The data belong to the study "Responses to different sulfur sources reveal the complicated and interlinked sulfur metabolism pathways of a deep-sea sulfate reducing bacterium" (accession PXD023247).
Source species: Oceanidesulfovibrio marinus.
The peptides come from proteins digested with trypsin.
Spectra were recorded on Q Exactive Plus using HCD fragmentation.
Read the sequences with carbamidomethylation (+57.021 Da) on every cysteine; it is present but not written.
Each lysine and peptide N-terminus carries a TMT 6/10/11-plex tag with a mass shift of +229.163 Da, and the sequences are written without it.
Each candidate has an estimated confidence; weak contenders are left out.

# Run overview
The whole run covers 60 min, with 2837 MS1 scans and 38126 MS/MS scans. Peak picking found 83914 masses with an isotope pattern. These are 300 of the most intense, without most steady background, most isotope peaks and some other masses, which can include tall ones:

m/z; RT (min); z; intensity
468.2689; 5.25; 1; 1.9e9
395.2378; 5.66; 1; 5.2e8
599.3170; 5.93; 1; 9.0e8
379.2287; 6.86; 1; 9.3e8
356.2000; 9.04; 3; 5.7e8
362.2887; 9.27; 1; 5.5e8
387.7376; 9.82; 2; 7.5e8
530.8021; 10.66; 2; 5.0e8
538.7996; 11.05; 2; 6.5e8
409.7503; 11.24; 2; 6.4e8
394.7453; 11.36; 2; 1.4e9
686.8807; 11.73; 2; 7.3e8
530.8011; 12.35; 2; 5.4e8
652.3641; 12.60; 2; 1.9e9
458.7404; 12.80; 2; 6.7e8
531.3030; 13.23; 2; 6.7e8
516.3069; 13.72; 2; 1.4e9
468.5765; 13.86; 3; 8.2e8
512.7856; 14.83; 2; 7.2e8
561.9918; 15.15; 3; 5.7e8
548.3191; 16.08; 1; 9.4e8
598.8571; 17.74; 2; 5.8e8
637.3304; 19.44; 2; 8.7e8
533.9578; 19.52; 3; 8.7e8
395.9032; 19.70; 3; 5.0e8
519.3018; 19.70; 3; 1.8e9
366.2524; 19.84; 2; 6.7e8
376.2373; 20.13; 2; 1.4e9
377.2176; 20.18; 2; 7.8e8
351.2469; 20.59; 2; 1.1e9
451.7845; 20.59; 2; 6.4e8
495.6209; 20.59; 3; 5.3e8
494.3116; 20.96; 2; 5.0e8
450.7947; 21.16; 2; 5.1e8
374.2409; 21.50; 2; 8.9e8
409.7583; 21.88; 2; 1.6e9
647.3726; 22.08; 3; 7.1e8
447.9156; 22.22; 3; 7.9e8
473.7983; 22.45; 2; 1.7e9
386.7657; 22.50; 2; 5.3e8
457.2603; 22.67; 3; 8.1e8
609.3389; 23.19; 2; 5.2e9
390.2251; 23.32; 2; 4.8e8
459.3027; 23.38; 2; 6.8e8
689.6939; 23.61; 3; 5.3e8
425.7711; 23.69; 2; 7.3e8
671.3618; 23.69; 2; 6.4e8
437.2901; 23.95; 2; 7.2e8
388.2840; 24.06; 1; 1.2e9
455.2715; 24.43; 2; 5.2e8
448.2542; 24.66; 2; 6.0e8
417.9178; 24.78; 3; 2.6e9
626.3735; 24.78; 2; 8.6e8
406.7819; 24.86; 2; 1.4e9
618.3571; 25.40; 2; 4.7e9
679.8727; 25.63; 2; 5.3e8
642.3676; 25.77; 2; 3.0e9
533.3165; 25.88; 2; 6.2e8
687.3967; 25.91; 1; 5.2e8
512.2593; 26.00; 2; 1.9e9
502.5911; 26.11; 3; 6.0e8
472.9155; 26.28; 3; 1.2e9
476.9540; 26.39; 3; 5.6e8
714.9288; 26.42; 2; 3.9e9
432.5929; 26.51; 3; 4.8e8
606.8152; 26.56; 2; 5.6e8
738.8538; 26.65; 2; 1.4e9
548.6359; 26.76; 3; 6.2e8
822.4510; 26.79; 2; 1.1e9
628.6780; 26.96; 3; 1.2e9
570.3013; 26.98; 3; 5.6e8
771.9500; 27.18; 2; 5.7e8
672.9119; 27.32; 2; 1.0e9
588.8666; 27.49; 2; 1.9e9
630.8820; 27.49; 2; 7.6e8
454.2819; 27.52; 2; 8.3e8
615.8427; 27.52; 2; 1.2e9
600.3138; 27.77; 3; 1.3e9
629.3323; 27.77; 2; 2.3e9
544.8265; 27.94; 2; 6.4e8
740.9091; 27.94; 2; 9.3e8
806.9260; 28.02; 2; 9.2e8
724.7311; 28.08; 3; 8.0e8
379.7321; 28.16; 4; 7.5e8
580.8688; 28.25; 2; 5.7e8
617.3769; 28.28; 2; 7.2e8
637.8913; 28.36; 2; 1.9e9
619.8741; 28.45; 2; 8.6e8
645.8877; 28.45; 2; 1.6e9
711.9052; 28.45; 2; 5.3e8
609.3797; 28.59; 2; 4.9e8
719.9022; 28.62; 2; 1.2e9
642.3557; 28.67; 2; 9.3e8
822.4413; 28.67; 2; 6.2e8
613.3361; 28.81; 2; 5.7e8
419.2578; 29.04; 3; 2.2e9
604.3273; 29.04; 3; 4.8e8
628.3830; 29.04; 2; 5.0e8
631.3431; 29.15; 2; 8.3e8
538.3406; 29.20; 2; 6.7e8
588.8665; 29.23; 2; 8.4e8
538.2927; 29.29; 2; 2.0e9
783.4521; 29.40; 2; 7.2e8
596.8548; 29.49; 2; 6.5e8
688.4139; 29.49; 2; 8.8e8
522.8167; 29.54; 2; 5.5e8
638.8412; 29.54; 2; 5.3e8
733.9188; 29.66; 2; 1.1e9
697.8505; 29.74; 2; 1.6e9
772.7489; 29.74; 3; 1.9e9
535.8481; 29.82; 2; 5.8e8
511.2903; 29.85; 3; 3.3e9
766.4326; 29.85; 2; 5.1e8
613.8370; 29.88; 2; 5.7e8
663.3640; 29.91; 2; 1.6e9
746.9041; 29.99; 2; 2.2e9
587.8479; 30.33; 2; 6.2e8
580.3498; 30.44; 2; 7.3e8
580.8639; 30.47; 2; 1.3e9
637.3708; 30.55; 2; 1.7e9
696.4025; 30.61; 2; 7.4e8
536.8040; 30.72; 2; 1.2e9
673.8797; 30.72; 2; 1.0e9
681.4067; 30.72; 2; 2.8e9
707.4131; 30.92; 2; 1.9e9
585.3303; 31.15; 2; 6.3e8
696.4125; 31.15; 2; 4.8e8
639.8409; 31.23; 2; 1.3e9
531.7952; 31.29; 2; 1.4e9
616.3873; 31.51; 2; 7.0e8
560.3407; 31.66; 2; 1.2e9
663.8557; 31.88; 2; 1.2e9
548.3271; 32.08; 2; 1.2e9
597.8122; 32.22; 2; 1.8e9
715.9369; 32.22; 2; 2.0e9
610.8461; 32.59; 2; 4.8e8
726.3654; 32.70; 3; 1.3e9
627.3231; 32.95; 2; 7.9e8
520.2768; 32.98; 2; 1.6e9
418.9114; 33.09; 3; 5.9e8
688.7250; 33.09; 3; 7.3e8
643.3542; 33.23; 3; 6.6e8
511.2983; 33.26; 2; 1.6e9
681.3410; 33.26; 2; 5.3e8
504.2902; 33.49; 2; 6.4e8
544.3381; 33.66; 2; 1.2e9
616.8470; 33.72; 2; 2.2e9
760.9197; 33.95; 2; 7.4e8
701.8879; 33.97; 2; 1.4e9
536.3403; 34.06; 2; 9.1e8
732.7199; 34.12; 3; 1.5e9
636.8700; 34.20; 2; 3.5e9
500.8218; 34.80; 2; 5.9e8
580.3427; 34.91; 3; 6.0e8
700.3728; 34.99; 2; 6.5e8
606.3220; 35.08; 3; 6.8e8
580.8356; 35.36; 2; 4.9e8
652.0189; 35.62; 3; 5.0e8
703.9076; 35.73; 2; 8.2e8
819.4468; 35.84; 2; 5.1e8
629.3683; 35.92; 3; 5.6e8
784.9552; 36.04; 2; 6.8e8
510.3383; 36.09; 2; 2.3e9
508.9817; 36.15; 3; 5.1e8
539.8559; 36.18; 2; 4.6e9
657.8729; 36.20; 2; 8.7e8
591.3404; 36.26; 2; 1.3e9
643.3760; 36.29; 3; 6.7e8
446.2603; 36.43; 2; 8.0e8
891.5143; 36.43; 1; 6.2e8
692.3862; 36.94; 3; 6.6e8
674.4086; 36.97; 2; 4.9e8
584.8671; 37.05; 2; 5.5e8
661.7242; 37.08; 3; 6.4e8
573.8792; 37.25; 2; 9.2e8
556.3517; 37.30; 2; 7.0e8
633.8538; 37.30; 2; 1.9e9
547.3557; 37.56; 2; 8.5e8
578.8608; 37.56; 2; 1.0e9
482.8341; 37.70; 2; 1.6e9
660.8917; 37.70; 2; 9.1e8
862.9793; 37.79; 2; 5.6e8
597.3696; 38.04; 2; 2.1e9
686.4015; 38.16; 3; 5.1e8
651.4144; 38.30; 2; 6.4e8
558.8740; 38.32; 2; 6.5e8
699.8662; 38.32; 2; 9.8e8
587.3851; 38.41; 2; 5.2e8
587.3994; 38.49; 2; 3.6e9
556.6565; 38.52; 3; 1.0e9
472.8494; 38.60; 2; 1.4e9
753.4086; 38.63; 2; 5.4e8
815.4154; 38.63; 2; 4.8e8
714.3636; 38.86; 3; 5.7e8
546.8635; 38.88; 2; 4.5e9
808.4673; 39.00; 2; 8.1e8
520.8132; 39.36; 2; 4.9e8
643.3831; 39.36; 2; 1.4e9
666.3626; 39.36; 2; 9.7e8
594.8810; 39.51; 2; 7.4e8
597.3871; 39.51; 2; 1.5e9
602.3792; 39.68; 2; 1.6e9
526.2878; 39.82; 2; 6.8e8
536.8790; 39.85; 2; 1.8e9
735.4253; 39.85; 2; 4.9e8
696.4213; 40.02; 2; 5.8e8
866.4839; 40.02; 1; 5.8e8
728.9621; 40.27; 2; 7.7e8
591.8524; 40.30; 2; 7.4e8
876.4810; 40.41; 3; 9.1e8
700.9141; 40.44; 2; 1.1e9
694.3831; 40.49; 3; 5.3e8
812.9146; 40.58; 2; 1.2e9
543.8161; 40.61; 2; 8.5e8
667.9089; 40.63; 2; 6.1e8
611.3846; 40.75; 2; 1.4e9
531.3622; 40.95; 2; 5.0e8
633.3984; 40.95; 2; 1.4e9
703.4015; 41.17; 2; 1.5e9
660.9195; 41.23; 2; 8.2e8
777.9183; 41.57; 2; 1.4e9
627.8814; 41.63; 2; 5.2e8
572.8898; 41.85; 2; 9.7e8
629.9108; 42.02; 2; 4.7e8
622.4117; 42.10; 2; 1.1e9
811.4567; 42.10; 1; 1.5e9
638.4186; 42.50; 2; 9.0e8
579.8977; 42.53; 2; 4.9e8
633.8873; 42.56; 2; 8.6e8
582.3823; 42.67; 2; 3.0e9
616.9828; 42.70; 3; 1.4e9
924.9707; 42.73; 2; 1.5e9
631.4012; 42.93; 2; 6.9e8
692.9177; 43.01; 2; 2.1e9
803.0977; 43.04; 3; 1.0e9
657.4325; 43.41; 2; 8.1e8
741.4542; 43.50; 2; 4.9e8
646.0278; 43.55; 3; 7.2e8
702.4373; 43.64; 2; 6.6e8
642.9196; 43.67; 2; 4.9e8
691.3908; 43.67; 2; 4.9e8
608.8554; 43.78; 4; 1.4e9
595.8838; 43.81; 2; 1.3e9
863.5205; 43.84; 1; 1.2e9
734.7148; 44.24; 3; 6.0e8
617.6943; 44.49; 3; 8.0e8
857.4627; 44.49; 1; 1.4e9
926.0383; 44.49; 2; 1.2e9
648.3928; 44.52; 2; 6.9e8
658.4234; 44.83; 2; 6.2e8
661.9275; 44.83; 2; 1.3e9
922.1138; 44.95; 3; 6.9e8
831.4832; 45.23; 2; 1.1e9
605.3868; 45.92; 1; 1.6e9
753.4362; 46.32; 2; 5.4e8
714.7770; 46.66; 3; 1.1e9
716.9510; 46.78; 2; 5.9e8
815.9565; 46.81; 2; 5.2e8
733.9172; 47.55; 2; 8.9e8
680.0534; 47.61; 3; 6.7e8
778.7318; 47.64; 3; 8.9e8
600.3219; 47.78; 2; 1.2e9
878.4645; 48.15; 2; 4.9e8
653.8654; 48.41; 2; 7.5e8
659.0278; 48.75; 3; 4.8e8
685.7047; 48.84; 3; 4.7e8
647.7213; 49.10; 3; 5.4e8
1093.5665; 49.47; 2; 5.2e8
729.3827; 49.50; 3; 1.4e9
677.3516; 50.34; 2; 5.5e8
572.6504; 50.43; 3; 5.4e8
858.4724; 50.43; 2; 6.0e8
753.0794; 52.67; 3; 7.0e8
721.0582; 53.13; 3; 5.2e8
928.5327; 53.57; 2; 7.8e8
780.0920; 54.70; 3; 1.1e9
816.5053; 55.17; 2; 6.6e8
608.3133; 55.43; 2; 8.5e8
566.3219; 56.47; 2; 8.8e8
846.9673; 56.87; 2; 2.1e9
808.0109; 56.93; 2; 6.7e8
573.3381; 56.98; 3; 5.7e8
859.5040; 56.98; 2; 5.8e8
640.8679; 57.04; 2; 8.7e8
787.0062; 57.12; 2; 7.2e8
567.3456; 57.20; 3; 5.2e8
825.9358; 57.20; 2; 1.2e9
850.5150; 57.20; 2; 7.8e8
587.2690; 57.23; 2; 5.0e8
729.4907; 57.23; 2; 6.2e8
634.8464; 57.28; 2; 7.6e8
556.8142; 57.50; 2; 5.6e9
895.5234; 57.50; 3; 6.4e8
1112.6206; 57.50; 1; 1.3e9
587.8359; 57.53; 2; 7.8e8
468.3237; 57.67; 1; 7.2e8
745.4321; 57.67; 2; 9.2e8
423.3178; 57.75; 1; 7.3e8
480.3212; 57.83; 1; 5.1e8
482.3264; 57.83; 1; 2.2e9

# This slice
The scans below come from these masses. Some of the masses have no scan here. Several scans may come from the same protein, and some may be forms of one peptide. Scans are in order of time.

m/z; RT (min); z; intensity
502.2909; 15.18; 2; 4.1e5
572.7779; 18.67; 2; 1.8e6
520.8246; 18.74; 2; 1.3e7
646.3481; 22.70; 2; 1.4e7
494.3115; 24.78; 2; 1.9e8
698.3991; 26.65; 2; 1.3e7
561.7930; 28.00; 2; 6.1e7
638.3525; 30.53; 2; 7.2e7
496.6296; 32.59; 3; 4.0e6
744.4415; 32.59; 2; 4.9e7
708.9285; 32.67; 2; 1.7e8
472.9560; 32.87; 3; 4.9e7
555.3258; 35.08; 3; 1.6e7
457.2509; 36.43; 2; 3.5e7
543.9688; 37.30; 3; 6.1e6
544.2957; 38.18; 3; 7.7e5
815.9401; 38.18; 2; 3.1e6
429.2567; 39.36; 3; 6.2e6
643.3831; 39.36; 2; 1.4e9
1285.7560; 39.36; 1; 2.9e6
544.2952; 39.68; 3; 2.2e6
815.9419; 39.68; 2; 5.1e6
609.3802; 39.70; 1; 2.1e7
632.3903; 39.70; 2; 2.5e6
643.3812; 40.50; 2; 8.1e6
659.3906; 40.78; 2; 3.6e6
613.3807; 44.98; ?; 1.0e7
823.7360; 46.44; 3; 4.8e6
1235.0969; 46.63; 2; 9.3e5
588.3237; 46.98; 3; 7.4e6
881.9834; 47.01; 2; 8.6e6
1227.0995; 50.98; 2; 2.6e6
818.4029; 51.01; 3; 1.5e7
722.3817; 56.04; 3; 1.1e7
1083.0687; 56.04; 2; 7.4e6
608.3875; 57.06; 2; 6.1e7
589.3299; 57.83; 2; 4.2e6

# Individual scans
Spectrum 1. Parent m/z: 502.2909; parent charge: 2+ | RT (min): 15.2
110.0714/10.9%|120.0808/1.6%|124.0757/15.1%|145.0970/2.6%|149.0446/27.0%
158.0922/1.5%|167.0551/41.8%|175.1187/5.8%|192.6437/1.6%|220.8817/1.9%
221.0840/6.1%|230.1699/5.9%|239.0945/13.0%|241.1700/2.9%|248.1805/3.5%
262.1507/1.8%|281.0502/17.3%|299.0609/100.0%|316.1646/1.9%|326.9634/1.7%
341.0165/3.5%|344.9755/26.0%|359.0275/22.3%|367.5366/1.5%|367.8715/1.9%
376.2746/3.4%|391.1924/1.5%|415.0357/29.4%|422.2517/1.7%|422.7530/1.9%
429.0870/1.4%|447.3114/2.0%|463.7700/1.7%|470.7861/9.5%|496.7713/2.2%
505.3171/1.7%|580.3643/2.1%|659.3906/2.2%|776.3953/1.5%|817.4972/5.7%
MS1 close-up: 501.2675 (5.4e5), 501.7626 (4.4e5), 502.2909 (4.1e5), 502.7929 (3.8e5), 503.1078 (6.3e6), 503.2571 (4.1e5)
Call: NEGISVR
Confidence in the match: 30%
Peak identities:
  158.09 y1-NH3
  175.12 y1
  230.17 intact tag

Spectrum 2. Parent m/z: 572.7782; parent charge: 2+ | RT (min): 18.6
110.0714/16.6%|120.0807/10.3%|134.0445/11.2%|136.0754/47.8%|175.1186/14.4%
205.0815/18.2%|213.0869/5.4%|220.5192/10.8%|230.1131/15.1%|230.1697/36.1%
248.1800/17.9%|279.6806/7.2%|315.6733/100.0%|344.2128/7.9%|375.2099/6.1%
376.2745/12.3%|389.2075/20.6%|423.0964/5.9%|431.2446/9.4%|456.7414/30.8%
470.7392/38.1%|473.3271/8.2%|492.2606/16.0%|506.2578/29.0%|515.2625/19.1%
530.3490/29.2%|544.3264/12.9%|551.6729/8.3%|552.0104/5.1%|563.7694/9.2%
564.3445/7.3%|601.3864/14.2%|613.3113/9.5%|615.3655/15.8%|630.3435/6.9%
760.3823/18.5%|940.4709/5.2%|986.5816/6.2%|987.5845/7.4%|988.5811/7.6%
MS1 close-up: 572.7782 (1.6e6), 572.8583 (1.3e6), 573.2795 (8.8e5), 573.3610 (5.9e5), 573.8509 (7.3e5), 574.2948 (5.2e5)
Call: REDFYAD
Confidence in the match: 95%
Peak identities:
  120.08 Imm-F
  134.04 y1
  136.08 Imm-Y
  205.08 y2
  230.17 intact tag
  389.21 b4++
  470.74 b5++
  506.26 b6++
  563.77 p-H2O++
  613.31 b3-NH3
  630.34 b3
  760.38 b4-NH3
  940.47 b5

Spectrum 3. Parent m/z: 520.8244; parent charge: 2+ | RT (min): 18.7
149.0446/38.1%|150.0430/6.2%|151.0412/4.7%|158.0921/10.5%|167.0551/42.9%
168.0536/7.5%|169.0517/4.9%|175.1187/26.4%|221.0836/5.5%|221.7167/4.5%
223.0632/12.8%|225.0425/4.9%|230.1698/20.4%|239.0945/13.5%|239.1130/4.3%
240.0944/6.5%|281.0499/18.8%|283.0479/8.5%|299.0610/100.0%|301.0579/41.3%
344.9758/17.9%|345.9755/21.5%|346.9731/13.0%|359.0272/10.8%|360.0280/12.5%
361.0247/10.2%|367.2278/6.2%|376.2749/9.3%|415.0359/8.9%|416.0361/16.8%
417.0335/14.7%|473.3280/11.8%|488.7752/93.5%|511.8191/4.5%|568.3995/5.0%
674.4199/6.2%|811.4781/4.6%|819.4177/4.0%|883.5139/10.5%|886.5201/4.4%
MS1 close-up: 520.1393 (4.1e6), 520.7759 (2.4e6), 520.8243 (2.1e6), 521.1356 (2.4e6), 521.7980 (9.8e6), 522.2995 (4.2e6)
Call: HVLSLSR
Confidence in the match: 75%
Runners-up: HVIVSTR (10%)
Peak identities under the best match:
  158.09 y1-NH3
  175.12 y1
  230.17 intact tag
  367.23 b1
  511.82 p-H2O++
  674.42 y6

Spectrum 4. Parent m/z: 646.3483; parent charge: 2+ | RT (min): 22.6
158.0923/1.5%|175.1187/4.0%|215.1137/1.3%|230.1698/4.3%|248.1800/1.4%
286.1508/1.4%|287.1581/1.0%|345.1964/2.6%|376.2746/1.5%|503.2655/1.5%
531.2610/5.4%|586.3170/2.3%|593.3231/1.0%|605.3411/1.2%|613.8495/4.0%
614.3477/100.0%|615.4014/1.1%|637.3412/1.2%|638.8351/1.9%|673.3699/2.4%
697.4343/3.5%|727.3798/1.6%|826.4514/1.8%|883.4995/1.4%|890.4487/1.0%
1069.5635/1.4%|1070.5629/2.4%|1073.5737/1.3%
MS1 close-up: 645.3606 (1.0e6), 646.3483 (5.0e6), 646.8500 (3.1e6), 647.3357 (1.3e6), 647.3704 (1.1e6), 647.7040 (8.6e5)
Call: DADM[+15.9949]IVVAGR
Confidence in the match: 90%
Peak identities:
  158.09 y1-NH3
  175.12 y1
  215.11 y2-NH3
  230.17 intact tag
  286.15 y3-NH3
  345.20 b1
  503.27 a3
  531.26 b3
  614.35 p-CH4SO++
  637.34 p-H2O++
  697.43 y7-CH4SO
  727.38 b5-CH4SO
  826.45 b6-CH4SO
  883.50 y9-CH4SO
  890.45 b6

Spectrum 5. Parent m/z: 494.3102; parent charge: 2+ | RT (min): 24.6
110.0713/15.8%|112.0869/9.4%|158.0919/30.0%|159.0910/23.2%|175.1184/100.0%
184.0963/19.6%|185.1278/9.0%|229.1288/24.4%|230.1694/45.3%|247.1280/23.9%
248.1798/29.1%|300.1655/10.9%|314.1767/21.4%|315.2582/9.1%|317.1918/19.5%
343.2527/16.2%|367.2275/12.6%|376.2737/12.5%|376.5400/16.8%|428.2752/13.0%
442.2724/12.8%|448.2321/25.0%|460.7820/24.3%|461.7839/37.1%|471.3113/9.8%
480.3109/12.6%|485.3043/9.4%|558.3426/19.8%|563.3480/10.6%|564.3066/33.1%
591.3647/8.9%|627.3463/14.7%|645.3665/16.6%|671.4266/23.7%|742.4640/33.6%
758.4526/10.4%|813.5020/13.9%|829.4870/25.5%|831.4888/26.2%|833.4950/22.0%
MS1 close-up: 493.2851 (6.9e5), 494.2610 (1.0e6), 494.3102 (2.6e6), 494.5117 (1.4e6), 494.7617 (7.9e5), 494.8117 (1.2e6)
Call: LQSLAAR
Confidence in the match: 99%
Peak identities:
  112.09 Imm-R-NH3
  158.09 y1-NH3
  175.12 y1
  185.13 int(LA)
  229.13 y2-NH3
  230.17 intact tag
  300.17 y3-NH3
  315.26 a1
  317.19 y3
  343.25 b1
  471.31 b2
  485.30 p-H2O++
  558.34 b3
  645.37 y6
  671.43 b4
  742.46 b5
  813.50 b6

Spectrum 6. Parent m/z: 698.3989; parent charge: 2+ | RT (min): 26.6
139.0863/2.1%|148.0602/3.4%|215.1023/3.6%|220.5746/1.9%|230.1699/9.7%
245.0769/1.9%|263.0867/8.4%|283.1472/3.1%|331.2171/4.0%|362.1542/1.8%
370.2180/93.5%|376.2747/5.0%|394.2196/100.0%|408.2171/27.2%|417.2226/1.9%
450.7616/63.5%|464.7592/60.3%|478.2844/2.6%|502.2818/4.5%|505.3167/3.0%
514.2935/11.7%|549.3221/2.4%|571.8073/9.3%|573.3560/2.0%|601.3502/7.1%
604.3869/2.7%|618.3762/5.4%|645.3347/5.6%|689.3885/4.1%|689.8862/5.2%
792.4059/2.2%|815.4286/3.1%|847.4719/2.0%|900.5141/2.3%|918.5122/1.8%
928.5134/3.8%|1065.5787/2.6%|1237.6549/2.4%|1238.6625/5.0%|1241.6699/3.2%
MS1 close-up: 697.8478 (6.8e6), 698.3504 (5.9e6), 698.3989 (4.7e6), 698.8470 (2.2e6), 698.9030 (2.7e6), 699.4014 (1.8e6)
Call: TFANEVEK
Confidence in the match: 75%
Peak identities:
  230.17 intact tag
  331.22 b1
  376.27 y1
  478.28 b2
  505.32 y2
  549.32 b3
  604.39 y3
  689.39 p-H2O++
  689.89 p-NH3++
  792.41 b5
  847.47 y5
  918.51 y6
  1065.58 y7

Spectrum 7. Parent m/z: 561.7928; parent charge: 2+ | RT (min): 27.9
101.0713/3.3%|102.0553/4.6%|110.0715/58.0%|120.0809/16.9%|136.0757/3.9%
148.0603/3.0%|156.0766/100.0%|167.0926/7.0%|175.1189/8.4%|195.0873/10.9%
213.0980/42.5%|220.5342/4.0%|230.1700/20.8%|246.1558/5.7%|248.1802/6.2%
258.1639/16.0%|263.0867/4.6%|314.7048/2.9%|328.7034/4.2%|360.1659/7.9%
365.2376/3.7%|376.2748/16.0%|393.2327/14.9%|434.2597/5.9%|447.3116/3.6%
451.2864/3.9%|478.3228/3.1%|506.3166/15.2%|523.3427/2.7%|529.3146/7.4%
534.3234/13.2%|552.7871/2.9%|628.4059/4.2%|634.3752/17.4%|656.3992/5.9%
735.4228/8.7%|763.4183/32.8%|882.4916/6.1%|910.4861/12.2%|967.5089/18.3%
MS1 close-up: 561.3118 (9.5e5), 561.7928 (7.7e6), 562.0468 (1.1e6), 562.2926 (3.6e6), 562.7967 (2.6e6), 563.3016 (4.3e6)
Call: YIQEFGH
Confidence in the match: 99%
Peak identities:
  101.07 Imm-Q
  102.06 Imm-E
  110.07 Imm-H
  120.08 Imm-F
  136.08 Imm-Y
  156.08 y1
  195.09 y2-H2O
  213.10 y2
  230.17 intact tag
  360.17 y3
  365.24 a1
  393.23 b1
  478.32 a2
  506.32 b2
  552.79 p-H2O++
  634.38 b3
  735.42 a4
  763.42 b4
  882.49 a5
  910.49 b5
  967.51 b6

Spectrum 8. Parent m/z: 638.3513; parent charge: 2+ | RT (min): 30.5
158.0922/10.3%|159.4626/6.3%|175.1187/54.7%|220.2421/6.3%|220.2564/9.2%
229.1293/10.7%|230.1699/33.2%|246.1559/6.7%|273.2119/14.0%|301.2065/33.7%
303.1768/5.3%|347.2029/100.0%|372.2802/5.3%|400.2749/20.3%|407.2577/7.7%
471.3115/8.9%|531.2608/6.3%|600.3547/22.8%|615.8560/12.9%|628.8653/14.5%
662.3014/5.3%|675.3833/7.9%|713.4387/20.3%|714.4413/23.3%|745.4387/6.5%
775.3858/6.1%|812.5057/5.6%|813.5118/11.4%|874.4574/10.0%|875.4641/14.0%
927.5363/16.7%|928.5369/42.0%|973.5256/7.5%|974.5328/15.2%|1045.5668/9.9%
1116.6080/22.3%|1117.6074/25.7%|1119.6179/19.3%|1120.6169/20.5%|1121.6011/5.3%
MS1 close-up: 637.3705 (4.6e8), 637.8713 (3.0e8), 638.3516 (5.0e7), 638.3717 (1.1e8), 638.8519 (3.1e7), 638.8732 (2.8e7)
Relative to scan 4, the neutral mass is about 15.99 Da lighter. The peaks in common include that scan's b3 and y1. Moved by the same mass: that scan's b6 to 874.46.
Call: DADMIVVAGR
Confidence in the match: 95%
Peak identities:
  158.09 y1-NH3
  175.12 y1
  230.17 intact tag
  303.18 y3
  531.26 b3
  662.30 b4
  745.44 y7
  775.39 b5
  874.46 b6
  973.53 b7
Probably mixed in: AVAEIVDTAR/2 at m/z 637.37, with y2 246.16, y3 347.20, b2 400.27, b3 471.31, b4 600.35, b5 713.44, b6 812.51, b7 927.54

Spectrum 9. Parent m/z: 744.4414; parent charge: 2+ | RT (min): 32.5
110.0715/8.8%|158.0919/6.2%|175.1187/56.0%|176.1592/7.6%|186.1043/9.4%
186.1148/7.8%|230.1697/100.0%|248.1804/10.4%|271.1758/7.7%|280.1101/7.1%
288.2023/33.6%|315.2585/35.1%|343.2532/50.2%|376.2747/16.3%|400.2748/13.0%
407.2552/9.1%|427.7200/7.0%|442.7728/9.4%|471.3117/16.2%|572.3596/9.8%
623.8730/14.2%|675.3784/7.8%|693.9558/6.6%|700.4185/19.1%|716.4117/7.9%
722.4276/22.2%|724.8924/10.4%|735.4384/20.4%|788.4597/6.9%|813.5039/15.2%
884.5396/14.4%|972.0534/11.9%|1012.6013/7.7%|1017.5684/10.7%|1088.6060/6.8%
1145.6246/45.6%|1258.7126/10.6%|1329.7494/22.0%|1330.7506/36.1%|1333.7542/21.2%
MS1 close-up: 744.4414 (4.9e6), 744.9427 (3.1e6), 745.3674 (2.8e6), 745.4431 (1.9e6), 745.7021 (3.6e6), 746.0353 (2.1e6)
Call: IGATQLAQTSLR
Confidence in the match: 99%
Peak identities:
  158.09 y1-NH3
  175.12 y1
  230.17 intact tag
  271.18 y2-NH3
  288.20 y2
  315.26 a1
  343.25 b1
  400.27 b2
  471.31 b3
  572.36 b4
  675.38 y6
  700.42 b5
  735.44 p-H2O++
  788.46 y7
  813.50 b6
  884.54 b7
  1012.60 b8
  1017.57 y9
  1088.61 y10
  1145.62 y11

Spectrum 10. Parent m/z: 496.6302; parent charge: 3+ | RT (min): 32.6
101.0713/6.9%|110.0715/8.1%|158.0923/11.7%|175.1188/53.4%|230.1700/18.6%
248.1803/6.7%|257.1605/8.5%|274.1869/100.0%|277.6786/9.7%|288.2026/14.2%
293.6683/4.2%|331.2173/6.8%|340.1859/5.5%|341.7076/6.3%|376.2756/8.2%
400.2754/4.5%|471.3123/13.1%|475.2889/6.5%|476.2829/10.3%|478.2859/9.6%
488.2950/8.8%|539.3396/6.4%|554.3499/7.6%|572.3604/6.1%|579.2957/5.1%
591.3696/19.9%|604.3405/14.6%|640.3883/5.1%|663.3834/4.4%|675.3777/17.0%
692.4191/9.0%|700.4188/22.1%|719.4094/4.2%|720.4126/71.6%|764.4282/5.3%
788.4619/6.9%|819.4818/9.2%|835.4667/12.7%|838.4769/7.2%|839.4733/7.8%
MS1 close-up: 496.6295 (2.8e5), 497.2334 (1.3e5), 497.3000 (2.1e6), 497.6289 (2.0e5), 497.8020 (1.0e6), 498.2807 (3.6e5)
Same neutral mass as scan 9, in a different charge state and at about the same time. Shared peaks include that scan's b2, b3, b4, b5, y1, y2, y6 and y7.
Call: IGATQLAQTSLR
Confidence in the match: 99%
Peak identities:
  101.07 Imm-Q
  158.09 y1-NH3
  175.12 y1
  230.17 intact tag
  288.20 y2
  293.67 y5-H2O++
  400.28 b2
  471.31 b3
  476.28 y4
  554.35 b4-H2O
  572.36 b4
  604.34 y5
  675.38 y6
  700.42 b5
  788.46 y7

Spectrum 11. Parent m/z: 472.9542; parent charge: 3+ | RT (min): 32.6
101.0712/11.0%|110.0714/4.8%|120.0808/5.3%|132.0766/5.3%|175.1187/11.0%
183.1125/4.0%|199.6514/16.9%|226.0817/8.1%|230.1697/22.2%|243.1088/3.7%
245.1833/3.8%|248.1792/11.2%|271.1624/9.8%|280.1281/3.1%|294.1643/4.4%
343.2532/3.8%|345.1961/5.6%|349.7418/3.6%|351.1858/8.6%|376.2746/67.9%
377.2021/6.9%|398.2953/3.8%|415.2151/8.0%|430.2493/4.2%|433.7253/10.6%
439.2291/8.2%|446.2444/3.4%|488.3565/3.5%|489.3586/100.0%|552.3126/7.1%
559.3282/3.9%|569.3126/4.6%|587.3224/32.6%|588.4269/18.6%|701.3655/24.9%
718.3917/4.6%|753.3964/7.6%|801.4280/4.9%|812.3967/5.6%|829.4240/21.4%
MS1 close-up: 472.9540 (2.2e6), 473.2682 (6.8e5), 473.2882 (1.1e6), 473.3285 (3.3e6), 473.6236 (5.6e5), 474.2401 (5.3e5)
Call: DELNQVIK
Confidence in the match: 99%
Peak identities:
  101.07 Imm-Q
  230.17 intact tag
  243.11 int(NQ)
  245.18 y2++
  345.20 b1
  376.27 y1
  446.24 a2
  489.36 y2
  559.33 a3
  569.31 b3-H2O
  587.32 b3
  588.43 y3
  701.37 b4
  801.43 a5
  812.40 b5-NH3
  829.42 b5

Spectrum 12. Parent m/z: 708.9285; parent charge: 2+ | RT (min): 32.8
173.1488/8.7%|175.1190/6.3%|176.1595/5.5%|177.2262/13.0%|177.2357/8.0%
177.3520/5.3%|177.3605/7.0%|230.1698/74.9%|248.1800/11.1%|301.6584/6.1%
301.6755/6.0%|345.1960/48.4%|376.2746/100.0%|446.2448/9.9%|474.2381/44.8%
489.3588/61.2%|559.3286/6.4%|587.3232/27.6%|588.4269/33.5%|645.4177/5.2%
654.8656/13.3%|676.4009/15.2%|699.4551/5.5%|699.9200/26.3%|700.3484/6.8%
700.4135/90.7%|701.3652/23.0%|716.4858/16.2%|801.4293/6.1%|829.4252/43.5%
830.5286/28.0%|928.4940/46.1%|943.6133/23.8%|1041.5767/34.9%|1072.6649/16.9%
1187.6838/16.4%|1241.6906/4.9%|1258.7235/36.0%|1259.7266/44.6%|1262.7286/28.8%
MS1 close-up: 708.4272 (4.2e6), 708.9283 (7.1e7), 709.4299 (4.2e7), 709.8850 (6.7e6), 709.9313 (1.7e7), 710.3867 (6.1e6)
Same neutral mass as scan 11, at another charge and at about the same time. Shared peaks include scan 11's b1, b3, b4, b5, y1, y2 and y3.
Call: DELNQVIK
Confidence in the match: 99%
Peak identities:
  230.17 intact tag
  345.20 b1
  376.27 y1
  446.24 a2
  474.24 b2
  489.36 y2
  559.33 a3
  587.32 b3
  588.43 y3
  699.46 y4-NH3
  699.92 p-H2O++
  700.41 p-NH3++
  701.37 b4
  716.49 y4
  801.43 a5
  829.43 b5
  830.53 y5
  928.49 b6
  943.61 y6
  1041.58 b7
  1072.66 y7

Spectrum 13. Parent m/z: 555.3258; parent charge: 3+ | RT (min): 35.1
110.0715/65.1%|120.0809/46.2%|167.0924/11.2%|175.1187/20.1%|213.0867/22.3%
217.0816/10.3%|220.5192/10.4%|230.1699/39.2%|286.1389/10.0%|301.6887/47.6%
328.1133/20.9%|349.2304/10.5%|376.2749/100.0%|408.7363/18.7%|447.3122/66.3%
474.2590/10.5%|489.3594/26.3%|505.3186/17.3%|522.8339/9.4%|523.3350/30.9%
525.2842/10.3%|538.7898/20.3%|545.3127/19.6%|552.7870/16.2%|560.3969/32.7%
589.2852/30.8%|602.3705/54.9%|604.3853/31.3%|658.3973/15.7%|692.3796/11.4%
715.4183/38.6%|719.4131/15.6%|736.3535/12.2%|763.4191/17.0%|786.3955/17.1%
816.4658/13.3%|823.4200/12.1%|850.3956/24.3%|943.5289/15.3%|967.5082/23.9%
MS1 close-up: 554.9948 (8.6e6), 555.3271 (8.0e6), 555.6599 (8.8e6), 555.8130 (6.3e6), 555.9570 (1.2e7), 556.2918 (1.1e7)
Call: YIQEFGHIAK
Confidence in the match: 99%
Peak identities:
  110.07 Imm-H
  120.08 Imm-F
  230.17 intact tag
  349.23 y4++
  376.27 y1
  447.31 y2
  552.79 b7++
  560.40 y3
  763.42 b4
  967.51 b6

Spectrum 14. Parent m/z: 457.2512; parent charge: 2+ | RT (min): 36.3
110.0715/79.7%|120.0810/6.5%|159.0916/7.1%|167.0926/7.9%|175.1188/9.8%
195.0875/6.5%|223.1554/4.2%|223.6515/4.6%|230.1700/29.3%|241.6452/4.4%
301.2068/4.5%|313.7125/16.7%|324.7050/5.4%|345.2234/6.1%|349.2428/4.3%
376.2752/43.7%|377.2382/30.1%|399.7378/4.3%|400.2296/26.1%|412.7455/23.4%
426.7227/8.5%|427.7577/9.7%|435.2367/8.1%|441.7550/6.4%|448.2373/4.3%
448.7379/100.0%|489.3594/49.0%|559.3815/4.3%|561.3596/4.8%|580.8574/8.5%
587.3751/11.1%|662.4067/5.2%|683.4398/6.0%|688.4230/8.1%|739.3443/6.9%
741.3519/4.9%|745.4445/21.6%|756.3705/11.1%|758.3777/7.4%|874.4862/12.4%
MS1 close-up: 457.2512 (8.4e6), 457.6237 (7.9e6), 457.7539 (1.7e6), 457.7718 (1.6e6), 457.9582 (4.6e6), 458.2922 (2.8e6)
Call: unidentified

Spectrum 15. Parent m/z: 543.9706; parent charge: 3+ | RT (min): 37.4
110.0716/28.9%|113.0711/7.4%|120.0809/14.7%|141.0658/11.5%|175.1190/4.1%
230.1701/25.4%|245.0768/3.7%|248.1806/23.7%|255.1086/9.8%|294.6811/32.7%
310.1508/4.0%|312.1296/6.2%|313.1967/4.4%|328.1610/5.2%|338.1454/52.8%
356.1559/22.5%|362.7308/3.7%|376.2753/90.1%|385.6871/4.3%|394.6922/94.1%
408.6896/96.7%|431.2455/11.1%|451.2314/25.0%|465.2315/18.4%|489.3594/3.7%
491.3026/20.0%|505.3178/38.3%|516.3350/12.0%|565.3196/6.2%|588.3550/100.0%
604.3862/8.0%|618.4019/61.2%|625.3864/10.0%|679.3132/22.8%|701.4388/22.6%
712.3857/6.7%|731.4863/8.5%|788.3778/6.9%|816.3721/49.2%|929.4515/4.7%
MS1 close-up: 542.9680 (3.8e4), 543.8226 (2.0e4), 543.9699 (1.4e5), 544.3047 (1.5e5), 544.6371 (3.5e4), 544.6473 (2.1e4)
Call: SFTFANEVEK
Confidence in the match: 98%
Peak identities:
  120.08 Imm-F
  230.17 intact tag
  376.28 y1
  505.32 y2
  565.32 b3
  604.39 y3
  712.39 b4

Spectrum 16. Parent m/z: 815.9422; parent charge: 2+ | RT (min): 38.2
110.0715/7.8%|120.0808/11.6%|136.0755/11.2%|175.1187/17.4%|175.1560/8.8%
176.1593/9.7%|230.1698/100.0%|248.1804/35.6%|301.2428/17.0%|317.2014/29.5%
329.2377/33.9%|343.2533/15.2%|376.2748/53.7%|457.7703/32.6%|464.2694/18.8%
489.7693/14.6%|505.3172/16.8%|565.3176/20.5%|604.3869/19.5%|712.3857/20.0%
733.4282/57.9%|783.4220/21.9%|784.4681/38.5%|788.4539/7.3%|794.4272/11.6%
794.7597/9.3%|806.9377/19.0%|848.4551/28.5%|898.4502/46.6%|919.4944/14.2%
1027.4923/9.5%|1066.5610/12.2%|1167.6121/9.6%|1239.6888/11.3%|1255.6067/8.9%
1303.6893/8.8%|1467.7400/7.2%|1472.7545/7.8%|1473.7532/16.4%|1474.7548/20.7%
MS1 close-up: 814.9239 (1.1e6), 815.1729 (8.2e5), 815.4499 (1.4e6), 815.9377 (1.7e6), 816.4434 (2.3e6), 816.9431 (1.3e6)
Relative to scan 15, the neutral mass is about 0.98 Da heavier. Recurring here: scan 15's b3, b4, y1, y2 and y3.
Call: SFTFAN[+0.9840]EVEK
Confidence in the match: 99%
Peak identities:
  120.08 Imm-F
  230.17 intact tag
  317.20 b1
  376.27 y1
  464.27 b2
  505.32 y2
  565.32 b3
  604.39 y3
  712.39 b4
  733.43 y4
  783.42 b5
  806.94 p-H2O++
  848.46 y5
  898.45 b6
  919.49 y6
  1027.49 b7
  1066.56 y7
  1167.61 y8
  1255.61 b9

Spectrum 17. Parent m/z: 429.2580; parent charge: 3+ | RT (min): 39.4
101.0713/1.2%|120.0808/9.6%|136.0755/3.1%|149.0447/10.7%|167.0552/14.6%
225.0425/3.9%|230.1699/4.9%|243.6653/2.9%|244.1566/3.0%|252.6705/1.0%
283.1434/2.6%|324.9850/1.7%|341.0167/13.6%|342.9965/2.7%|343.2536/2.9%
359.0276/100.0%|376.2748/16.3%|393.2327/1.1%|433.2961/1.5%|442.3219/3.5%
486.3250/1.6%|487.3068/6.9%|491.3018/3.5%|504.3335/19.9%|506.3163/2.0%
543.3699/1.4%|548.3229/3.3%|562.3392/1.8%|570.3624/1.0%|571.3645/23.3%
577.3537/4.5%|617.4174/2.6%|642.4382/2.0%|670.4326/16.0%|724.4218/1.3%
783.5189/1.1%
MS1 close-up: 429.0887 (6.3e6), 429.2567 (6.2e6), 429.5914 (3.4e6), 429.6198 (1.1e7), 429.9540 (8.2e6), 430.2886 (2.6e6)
Call: YLAFADK
Confidence in the match: 90%
Peak identities:
  120.08 Imm-F
  136.08 Imm-Y
  230.17 intact tag
  376.27 y1
  393.23 b1
  491.30 y2
  506.32 b2
  562.34 y3
  577.35 b3
  724.42 b4
Probably mixed in: LVEVIQK/3 at m/z 429.62, with b2 442.32, y2 504.33, b3 571.36, y3 617.42, b4 670.43, b5 783.52

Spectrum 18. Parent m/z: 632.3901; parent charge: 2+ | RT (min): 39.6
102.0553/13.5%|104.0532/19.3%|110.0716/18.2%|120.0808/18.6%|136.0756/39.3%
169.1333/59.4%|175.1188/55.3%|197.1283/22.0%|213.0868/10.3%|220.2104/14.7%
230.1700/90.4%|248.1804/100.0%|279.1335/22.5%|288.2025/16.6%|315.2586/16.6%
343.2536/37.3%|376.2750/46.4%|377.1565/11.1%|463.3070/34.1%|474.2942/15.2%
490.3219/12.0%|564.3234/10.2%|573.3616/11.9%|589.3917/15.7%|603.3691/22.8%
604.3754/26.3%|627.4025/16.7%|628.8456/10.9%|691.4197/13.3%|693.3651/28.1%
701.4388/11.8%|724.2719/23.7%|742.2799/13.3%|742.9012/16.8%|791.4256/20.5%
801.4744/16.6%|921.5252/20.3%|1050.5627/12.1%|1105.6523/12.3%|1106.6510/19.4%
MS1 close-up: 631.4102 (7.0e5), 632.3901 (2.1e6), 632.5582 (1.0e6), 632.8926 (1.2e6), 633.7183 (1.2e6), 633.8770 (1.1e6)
Call: LMVIDSK
Confidence in the match: 98%
Peak identities:
  104.05 Imm-M
  230.17 intact tag
  315.26 a1
  343.25 b1
  376.28 y1
  463.31 y2
  474.29 b2
  573.36 b3
  691.42 y4
  801.47 b5
  921.53 y6

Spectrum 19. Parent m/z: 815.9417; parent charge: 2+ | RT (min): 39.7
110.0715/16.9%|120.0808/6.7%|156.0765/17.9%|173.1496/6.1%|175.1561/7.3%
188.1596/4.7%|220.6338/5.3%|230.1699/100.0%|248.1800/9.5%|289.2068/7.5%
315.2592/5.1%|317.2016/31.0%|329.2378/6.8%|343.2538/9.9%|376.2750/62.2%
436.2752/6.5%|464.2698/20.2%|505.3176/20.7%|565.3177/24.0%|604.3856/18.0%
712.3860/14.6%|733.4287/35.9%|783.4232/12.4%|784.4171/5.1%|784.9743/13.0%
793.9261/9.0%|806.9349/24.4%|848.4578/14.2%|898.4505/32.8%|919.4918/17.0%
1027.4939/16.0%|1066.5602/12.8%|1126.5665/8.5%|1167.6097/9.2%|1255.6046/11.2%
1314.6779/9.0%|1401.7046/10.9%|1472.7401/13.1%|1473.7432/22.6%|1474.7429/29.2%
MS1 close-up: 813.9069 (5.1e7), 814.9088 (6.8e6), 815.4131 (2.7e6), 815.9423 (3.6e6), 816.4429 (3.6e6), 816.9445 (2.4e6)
Same precursor as scan 16, but 2 min later. Shared peaks include scan 16's y1, y2, y3, y4, y5, y6, y7 and y8.
Call: SFTFAN[+0.9840]EVEK
Confidence in the match: 99%
Peak identities:
  120.08 Imm-F
  230.17 intact tag
  289.21 a1
  317.20 b1
  376.28 y1
  436.28 a2
  464.27 b2
  505.32 y2
  565.32 b3
  604.39 y3
  712.39 b4
  733.43 y4
  783.42 b5
  806.93 p-H2O++
  848.46 y5
  898.45 b6
  919.49 y6
  1027.49 b7
  1066.56 y7
  1126.57 b8
  1167.61 y8
  1255.60 b9
  1314.68 y9

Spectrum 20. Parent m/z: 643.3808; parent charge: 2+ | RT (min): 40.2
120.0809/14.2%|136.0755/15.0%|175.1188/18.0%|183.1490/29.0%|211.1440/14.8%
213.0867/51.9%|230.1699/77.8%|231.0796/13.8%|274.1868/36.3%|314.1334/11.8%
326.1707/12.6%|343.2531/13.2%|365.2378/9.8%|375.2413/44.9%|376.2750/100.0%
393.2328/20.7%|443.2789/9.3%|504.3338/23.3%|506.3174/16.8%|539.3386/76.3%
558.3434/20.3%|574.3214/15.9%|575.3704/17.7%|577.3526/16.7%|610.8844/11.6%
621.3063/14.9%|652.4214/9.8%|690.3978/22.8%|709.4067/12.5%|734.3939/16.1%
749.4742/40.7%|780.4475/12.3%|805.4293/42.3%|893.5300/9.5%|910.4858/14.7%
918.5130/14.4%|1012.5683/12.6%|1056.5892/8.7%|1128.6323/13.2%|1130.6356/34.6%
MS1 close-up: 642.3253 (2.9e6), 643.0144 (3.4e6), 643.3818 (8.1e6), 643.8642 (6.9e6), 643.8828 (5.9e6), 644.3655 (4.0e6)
Same neutral mass as scan 17, in a different charge state. The peaks in common include that scan's b1, b2, b3 and y1.
Call: YLAFADK
Confidence in the match: 99%
Peak identities:
  120.08 Imm-F
  136.08 Imm-Y
  230.17 intact tag
  365.24 a1
  376.28 y1
  393.23 b1
  506.32 b2
  577.35 b3
  709.41 y4
  780.45 y5
  893.53 y6
  910.49 b6

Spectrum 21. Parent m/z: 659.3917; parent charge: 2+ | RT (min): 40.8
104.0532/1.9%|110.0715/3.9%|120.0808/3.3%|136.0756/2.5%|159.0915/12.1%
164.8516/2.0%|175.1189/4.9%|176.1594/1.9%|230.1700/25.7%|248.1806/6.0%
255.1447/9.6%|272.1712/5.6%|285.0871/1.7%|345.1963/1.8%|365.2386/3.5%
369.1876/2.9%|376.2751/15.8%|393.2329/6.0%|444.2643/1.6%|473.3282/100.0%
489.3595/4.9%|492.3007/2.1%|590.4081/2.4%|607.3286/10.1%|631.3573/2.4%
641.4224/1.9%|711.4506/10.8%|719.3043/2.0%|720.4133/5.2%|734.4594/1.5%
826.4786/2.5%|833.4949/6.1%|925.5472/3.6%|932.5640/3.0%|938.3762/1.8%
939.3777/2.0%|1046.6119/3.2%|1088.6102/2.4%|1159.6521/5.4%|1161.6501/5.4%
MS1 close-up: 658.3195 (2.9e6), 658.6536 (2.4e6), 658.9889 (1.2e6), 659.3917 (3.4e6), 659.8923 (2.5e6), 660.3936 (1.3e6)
Call: YVDLIVNPR
Confidence in the match: 99%
Peak identities:
  136.08 Imm-Y
  175.12 y1
  230.17 intact tag
  255.14 y2-NH3
  272.17 y2
  365.24 a1
  369.19 y3-NH3
  393.23 b1
  492.30 b2
  607.33 b3
  711.45 y6
  720.41 b4
  826.48 y7
  833.49 b5
  925.55 y8
  932.56 b6
  1046.61 b7

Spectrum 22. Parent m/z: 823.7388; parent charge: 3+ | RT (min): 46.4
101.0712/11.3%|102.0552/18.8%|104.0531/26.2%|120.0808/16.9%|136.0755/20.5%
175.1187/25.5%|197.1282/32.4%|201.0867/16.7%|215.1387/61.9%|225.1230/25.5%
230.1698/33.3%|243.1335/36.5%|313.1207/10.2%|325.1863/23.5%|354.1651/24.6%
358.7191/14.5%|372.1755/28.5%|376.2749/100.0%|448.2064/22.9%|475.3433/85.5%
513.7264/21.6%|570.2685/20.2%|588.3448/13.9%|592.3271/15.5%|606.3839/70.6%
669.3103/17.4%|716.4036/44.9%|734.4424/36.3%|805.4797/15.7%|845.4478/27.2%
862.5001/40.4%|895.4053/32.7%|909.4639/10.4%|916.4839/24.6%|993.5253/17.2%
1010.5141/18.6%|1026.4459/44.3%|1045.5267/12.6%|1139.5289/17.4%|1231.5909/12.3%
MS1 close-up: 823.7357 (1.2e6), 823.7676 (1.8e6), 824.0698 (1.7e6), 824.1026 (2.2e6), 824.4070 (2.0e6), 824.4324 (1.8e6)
Call: EM[+15.9949]YPEMIVDAEAEGATQALR
Confidence in the match: 90%
Peak identities:
  101.07 Imm-Q
  102.06 Imm-E
  104.05 Imm-M
  136.08 Imm-Y
  175.12 y1
  230.17 intact tag
  588.34 y5
  669.31 b3
  716.40 y7
  845.45 y8
  895.41 b5
  916.48 y9
  1026.45 b6
  1045.53 y10
  1139.53 b7
  1231.59 y12

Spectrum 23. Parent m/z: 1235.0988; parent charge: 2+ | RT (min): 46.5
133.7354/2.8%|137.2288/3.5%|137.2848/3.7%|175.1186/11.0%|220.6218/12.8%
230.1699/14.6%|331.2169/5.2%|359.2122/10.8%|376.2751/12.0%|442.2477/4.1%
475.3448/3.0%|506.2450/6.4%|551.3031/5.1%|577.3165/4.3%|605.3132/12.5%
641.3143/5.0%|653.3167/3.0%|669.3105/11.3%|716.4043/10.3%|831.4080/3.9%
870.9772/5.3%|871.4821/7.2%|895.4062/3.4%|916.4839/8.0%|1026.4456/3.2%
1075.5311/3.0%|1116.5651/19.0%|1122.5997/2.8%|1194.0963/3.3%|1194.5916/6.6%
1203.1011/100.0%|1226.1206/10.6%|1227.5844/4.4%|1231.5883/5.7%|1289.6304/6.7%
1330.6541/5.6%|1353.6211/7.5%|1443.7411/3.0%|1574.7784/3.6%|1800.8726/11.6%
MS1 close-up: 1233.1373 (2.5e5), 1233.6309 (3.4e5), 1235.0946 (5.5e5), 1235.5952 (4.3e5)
Same neutral mass as scan 22, at another charge and at about the same time. The peaks in common include that scan's b3, b5, b6, y1, y7, y9 and y12.
Call: EM[+15.9949]YPEMIVDAEAEGATQALR
Confidence in the match: 99%
Peak identities:
  175.12 y1
  230.17 intact tag
  331.22 a1
  359.21 b1
  442.25 b2-CH4SO
  506.25 b2
  605.31 b3-CH4SO
  641.31 a3
  669.31 b3
  716.40 y7
  831.41 b5-CH4SO
  895.41 b5
  916.48 y9
  1026.45 b6
  1075.53 b7-CH4SO
  1116.57 y11
  1203.10 p-CH4SO++
  1231.59 y12
  1289.63 b9-CH4SO
  1330.65 y13
  1353.62 b9
  1443.74 y14
  1574.78 y15
  1800.87 y17

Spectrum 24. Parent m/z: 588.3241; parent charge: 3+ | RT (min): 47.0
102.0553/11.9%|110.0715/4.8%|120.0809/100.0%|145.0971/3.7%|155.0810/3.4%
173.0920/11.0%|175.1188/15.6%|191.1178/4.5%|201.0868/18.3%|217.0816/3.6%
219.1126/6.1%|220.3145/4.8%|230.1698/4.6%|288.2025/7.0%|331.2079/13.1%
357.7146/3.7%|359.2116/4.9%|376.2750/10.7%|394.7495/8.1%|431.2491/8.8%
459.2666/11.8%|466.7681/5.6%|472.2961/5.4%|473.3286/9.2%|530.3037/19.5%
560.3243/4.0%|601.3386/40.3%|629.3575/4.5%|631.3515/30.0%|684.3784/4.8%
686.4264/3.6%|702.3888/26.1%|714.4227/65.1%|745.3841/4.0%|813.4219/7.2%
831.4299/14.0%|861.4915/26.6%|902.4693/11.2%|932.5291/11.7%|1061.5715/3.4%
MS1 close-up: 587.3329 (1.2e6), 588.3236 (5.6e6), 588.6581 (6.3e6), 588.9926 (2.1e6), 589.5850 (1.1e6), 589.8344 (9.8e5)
Call: EIELFAEATAQGVR
Confidence in the match: 99%
Peak identities:
  102.06 Imm-E
  120.08 Imm-F
  145.10 int(AT-CO)
  155.08 int(AT-H2O)
  173.09 int(AT)
  175.12 y1
  191.12 int(FA-CO)
  201.09 int(AE)
  219.11 int(FA)
  230.17 intact tag
  331.21 y3
  359.21 b1
  459.27 y4
  472.30 b2
  530.30 y5
  601.34 b3
  631.35 y6
  684.38 y7-H2O
  686.43 a4
  702.39 y7
  714.42 b4
  813.42 y8-H2O
  831.43 y8
  861.49 b5
  902.47 y9
  932.53 b6
  1061.57 b7

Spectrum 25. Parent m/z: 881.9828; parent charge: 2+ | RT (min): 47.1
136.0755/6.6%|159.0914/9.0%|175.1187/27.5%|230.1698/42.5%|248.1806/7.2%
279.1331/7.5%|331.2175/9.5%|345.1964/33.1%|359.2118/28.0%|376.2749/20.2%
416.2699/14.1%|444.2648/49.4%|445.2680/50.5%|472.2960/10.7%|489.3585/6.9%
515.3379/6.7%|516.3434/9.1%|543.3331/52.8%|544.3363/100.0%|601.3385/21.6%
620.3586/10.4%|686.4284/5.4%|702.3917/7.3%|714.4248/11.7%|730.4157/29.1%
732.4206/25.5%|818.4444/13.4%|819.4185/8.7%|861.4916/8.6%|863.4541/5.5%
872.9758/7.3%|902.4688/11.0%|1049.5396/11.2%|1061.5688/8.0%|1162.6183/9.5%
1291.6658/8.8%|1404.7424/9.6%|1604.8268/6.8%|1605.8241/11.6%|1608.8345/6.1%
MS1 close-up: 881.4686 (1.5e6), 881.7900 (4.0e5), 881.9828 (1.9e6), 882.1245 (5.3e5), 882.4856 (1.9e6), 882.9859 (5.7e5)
Same neutral mass as scan 24, at another charge and at about the same time. The peaks in common include that scan's b2, b3, b4, b5, b7, y1, y7 and y9.
Call: EIELFAEATAQGVR
Confidence in the match: 99%
Peak identities:
  175.12 y1
  230.17 intact tag
  331.22 a1
  359.21 b1
  472.30 b2
  601.34 b3
  686.43 a4
  702.39 y7
  714.42 b4
  861.49 b5
  872.98 p-H2O++
  902.47 y9
  1049.54 y10
  1061.57 b7
  1162.62 y11
  1291.67 y12
  1404.74 y13

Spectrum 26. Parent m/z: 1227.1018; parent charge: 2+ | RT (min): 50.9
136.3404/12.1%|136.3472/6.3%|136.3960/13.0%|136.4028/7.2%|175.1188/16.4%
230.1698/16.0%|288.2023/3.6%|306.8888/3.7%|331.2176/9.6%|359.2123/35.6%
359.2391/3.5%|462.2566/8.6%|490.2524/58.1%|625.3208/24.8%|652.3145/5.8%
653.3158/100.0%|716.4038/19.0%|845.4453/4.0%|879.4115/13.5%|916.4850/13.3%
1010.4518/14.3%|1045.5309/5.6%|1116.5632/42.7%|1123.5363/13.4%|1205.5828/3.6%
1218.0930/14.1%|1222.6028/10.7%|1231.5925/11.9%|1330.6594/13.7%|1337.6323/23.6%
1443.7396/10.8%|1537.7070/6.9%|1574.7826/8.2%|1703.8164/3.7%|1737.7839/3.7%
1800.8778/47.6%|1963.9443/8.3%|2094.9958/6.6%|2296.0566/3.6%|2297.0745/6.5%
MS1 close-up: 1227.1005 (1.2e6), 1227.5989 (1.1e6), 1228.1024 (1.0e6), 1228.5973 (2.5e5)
Compared with scan 23, this peptide measures about 15.99 Da lighter. Recurring here: that scan's y7, y9, y11, y12, y13, y14, y15 and y17. Moved by the same mass: scan 23's b2 to 490.25, b3 to 653.32, b5 to 879.41, b6 to 1010.45, b9 to 1337.63.
Call: EMYPEMIVDAEAEGATQALR
Confidence in the match: 99%
Peak identities:
  175.12 y1
  230.17 intact tag
  288.20 y2
  331.22 a1
  359.21 b1
  359.24 y3
  462.26 a2
  490.25 b2
  625.32 a3
  653.32 b3
  716.40 y7
  845.45 y8
  879.41 b5
  916.49 y9
  1010.45 b6
  1045.53 y10
  1116.56 y11
  1123.54 b7
  1218.09 p-H2O++
  1222.60 b8
  1231.59 y12
  1330.66 y13
  1337.63 b9
  1443.74 y14
  1537.71 b11
  1574.78 y15
  1703.82 y16
  1737.78 b13
  1800.88 y17
  1963.94 y18

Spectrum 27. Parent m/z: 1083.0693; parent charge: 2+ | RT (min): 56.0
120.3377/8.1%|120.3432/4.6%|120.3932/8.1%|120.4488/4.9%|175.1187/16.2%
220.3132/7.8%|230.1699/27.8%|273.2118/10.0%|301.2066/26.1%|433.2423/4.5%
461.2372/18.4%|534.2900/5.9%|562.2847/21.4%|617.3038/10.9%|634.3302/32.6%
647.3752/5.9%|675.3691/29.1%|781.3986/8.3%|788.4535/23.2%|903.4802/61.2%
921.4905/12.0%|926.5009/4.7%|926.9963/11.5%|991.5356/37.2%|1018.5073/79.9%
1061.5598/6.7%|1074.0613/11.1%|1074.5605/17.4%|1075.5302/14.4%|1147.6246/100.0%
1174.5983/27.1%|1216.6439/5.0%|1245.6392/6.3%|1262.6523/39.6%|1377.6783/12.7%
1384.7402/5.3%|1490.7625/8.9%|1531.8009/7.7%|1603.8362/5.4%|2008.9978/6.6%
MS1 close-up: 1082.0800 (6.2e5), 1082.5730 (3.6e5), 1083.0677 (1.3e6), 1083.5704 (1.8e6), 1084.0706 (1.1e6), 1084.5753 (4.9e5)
Call: ACTLLDN[+0.9840]GVPLFPNTFR
Confidence in the match: 99%
Peak identities:
  175.12 y1
  230.17 intact tag
  273.21 a1
  301.21 b1
  433.24 a2
  461.24 b2
  534.29 a3
  562.28 b3
  617.30 y5-NH3
  634.33 y5
  647.38 a4
  675.37 b4
  781.40 y6
  788.45 b5
  903.48 b6
  991.54 y8
  1018.51 b7
  1074.06 p-H2O++
  1074.56 p-NH3++
  1075.53 b8
  1147.62 y10
  1174.60 b9
  1262.65 y11
  1377.68 y12
  1384.74 b11
  1490.76 y13
  1531.80 b12
  1603.84 y14

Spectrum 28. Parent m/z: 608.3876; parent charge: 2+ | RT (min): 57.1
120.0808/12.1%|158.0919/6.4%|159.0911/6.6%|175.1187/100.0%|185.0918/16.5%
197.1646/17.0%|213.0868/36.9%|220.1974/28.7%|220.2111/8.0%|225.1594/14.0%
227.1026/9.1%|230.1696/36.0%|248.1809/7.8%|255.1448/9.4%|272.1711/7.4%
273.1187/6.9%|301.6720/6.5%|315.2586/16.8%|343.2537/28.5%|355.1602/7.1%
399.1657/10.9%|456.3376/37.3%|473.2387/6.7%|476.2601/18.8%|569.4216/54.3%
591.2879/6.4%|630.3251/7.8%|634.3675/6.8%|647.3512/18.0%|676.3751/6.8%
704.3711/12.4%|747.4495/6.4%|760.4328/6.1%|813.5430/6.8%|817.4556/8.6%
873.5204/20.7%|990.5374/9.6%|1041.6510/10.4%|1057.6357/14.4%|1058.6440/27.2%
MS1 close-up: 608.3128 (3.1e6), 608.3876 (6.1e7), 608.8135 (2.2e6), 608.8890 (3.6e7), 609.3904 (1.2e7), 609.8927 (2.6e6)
Call: ILIPFLDR
Confidence in the match: 99%
Peak identities:
  120.08 Imm-F
  158.09 y1-NH3
  175.12 y1
  230.17 intact tag
  273.12 y2-NH3
  315.26 a1
  343.25 b1
  456.34 b2
  473.24 int(PFLD)
  569.42 b3
  630.33 y5-NH3
  647.35 y5
  760.43 y6
  813.54 b5
  873.52 y7
  1041.65 b7

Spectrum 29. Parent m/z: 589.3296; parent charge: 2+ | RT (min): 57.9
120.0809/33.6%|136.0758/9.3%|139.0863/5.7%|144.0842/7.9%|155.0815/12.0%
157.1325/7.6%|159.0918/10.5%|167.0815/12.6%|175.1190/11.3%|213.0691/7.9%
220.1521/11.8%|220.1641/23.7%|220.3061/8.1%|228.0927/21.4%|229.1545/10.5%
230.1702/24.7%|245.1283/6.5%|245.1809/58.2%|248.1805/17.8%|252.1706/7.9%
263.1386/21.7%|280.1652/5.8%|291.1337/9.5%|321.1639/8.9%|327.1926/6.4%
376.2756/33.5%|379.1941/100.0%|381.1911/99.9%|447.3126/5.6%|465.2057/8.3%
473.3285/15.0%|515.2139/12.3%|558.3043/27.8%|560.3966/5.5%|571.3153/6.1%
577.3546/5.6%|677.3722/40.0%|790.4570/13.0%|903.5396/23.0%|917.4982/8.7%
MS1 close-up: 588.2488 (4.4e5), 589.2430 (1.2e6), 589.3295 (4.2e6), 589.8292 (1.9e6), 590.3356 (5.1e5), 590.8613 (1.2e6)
Call: unidentified

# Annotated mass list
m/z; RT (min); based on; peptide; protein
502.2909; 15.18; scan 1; NEGISVR (only a guess); lysS, if the peptide is right
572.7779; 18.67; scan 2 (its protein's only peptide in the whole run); REDFYAD; Uncharacterized protein (A0A6P1ZJ60) (rests on one peptide)
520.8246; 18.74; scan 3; HVLSLSR (uncertain); Universal stress protein (A0A6P1ZDY6), if the peptide is right
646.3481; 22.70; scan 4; DADM[+15.9949]IVVAGR; Universal stress protein (A0A6P1ZDY6)
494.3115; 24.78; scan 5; LQSLAAR; lysS
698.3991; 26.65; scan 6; TFANEVEK (uncertain); Rubrerythrin family protein (A0A6P1ZDZ5), if the peptide is right
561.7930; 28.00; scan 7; YIQEFGH; Paraslipin (A0ABX6NDZ1)
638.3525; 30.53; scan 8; DADMIVVAGR; Universal stress protein (A0A6P1ZDY6)
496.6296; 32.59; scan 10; IGATQLAQTSLR; Paraslipin (A0ABX6NDZ1)
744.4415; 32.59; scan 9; IGATQLAQTSLR; Paraslipin (A0ABX6NDZ1)
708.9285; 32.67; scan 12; DELNQVIK; lysS
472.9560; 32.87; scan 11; DELNQVIK; lysS
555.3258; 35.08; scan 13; YIQEFGHIAK; Paraslipin (A0ABX6NDZ1)
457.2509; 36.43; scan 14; unknown; -
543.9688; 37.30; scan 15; SFTFANEVEK; Rubrerythrin family protein (A0A6P1ZDZ5)
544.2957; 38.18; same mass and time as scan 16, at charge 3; SFTFAN[+0.9840]EVEK; Rubrerythrin family protein (A0A6P1ZDZ5)
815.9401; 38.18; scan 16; SFTFAN[+0.9840]EVEK; Rubrerythrin family protein (A0A6P1ZDZ5)
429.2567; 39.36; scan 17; YLAFADK; Rubrerythrin family protein (A0A6P1ZDZ5)
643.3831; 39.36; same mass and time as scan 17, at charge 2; YLAFADK; Rubrerythrin family protein (A0A6P1ZDZ5)
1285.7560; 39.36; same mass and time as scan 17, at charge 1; YLAFADK; Rubrerythrin family protein (A0A6P1ZDZ5)
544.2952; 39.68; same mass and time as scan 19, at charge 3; SFTFAN[+0.9840]EVEK; Rubrerythrin family protein (A0A6P1ZDZ5)
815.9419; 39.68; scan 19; SFTFAN[+0.9840]EVEK; Rubrerythrin family protein (A0A6P1ZDZ5)
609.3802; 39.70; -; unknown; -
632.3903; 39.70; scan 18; LMVIDSK; Paraslipin (A0ABX6NDZ1)
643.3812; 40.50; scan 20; YLAFADK; Rubrerythrin family protein (A0A6P1ZDZ5)
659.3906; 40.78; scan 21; YVDLIVNPR; lysS
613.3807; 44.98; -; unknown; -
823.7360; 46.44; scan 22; EM[+15.9949]YPEMIVDAEAEGATQALR; Rubrerythrin family protein (A0A6P1ZDZ5)
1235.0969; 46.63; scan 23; EM[+15.9949]YPEMIVDAEAEGATQALR; Rubrerythrin family protein (A0A6P1ZDZ5)
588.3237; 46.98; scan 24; EIELFAEATAQGVR; Paraslipin (A0ABX6NDZ1)
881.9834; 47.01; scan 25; EIELFAEATAQGVR; Paraslipin (A0ABX6NDZ1)
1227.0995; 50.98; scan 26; EMYPEMIVDAEAEGATQALR; Rubrerythrin family protein (A0A6P1ZDZ5)
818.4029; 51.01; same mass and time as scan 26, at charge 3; EMYPEMIVDAEAEGATQALR; Rubrerythrin family protein (A0A6P1ZDZ5)
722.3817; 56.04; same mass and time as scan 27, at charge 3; ACTLLDN[+0.9840]GVPLFPNTFR; lysS
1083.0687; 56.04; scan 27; ACTLLDN[+0.9840]GVPLFPNTFR; lysS
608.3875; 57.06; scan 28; ILIPFLDR; Paraslipin (A0ABX6NDZ1)
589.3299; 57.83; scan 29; unknown; -

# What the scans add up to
- Scans 5, 11, 12, 21 and 27: 4 peptides of Lysine--tRNA ligase (lysS, A0ABX6NL36). These scans cover residues 2-16, 22-38 and 167-175 of its 503 residues. Scan 1 may belong here too.
- Scans 7, 9, 10, 13, 18, 24, 25 and 28: 6 peptides of Paraslipin (E8L03_07715, A0ABX6NDZ1). These scans cover residues 50-57, 92-98, 109-120, 231-244 and 267-276 of its 310 residues.
- Scans 15, 16, 17, 19, 20, 22, 23 and 26: 3 peptides of Rubrerythrin family protein (DQK91_17010, A0A6P1ZDZ5). These scans cover residues 22-28 and 82-111 of its 164 residues. Scan 6 may belong here too.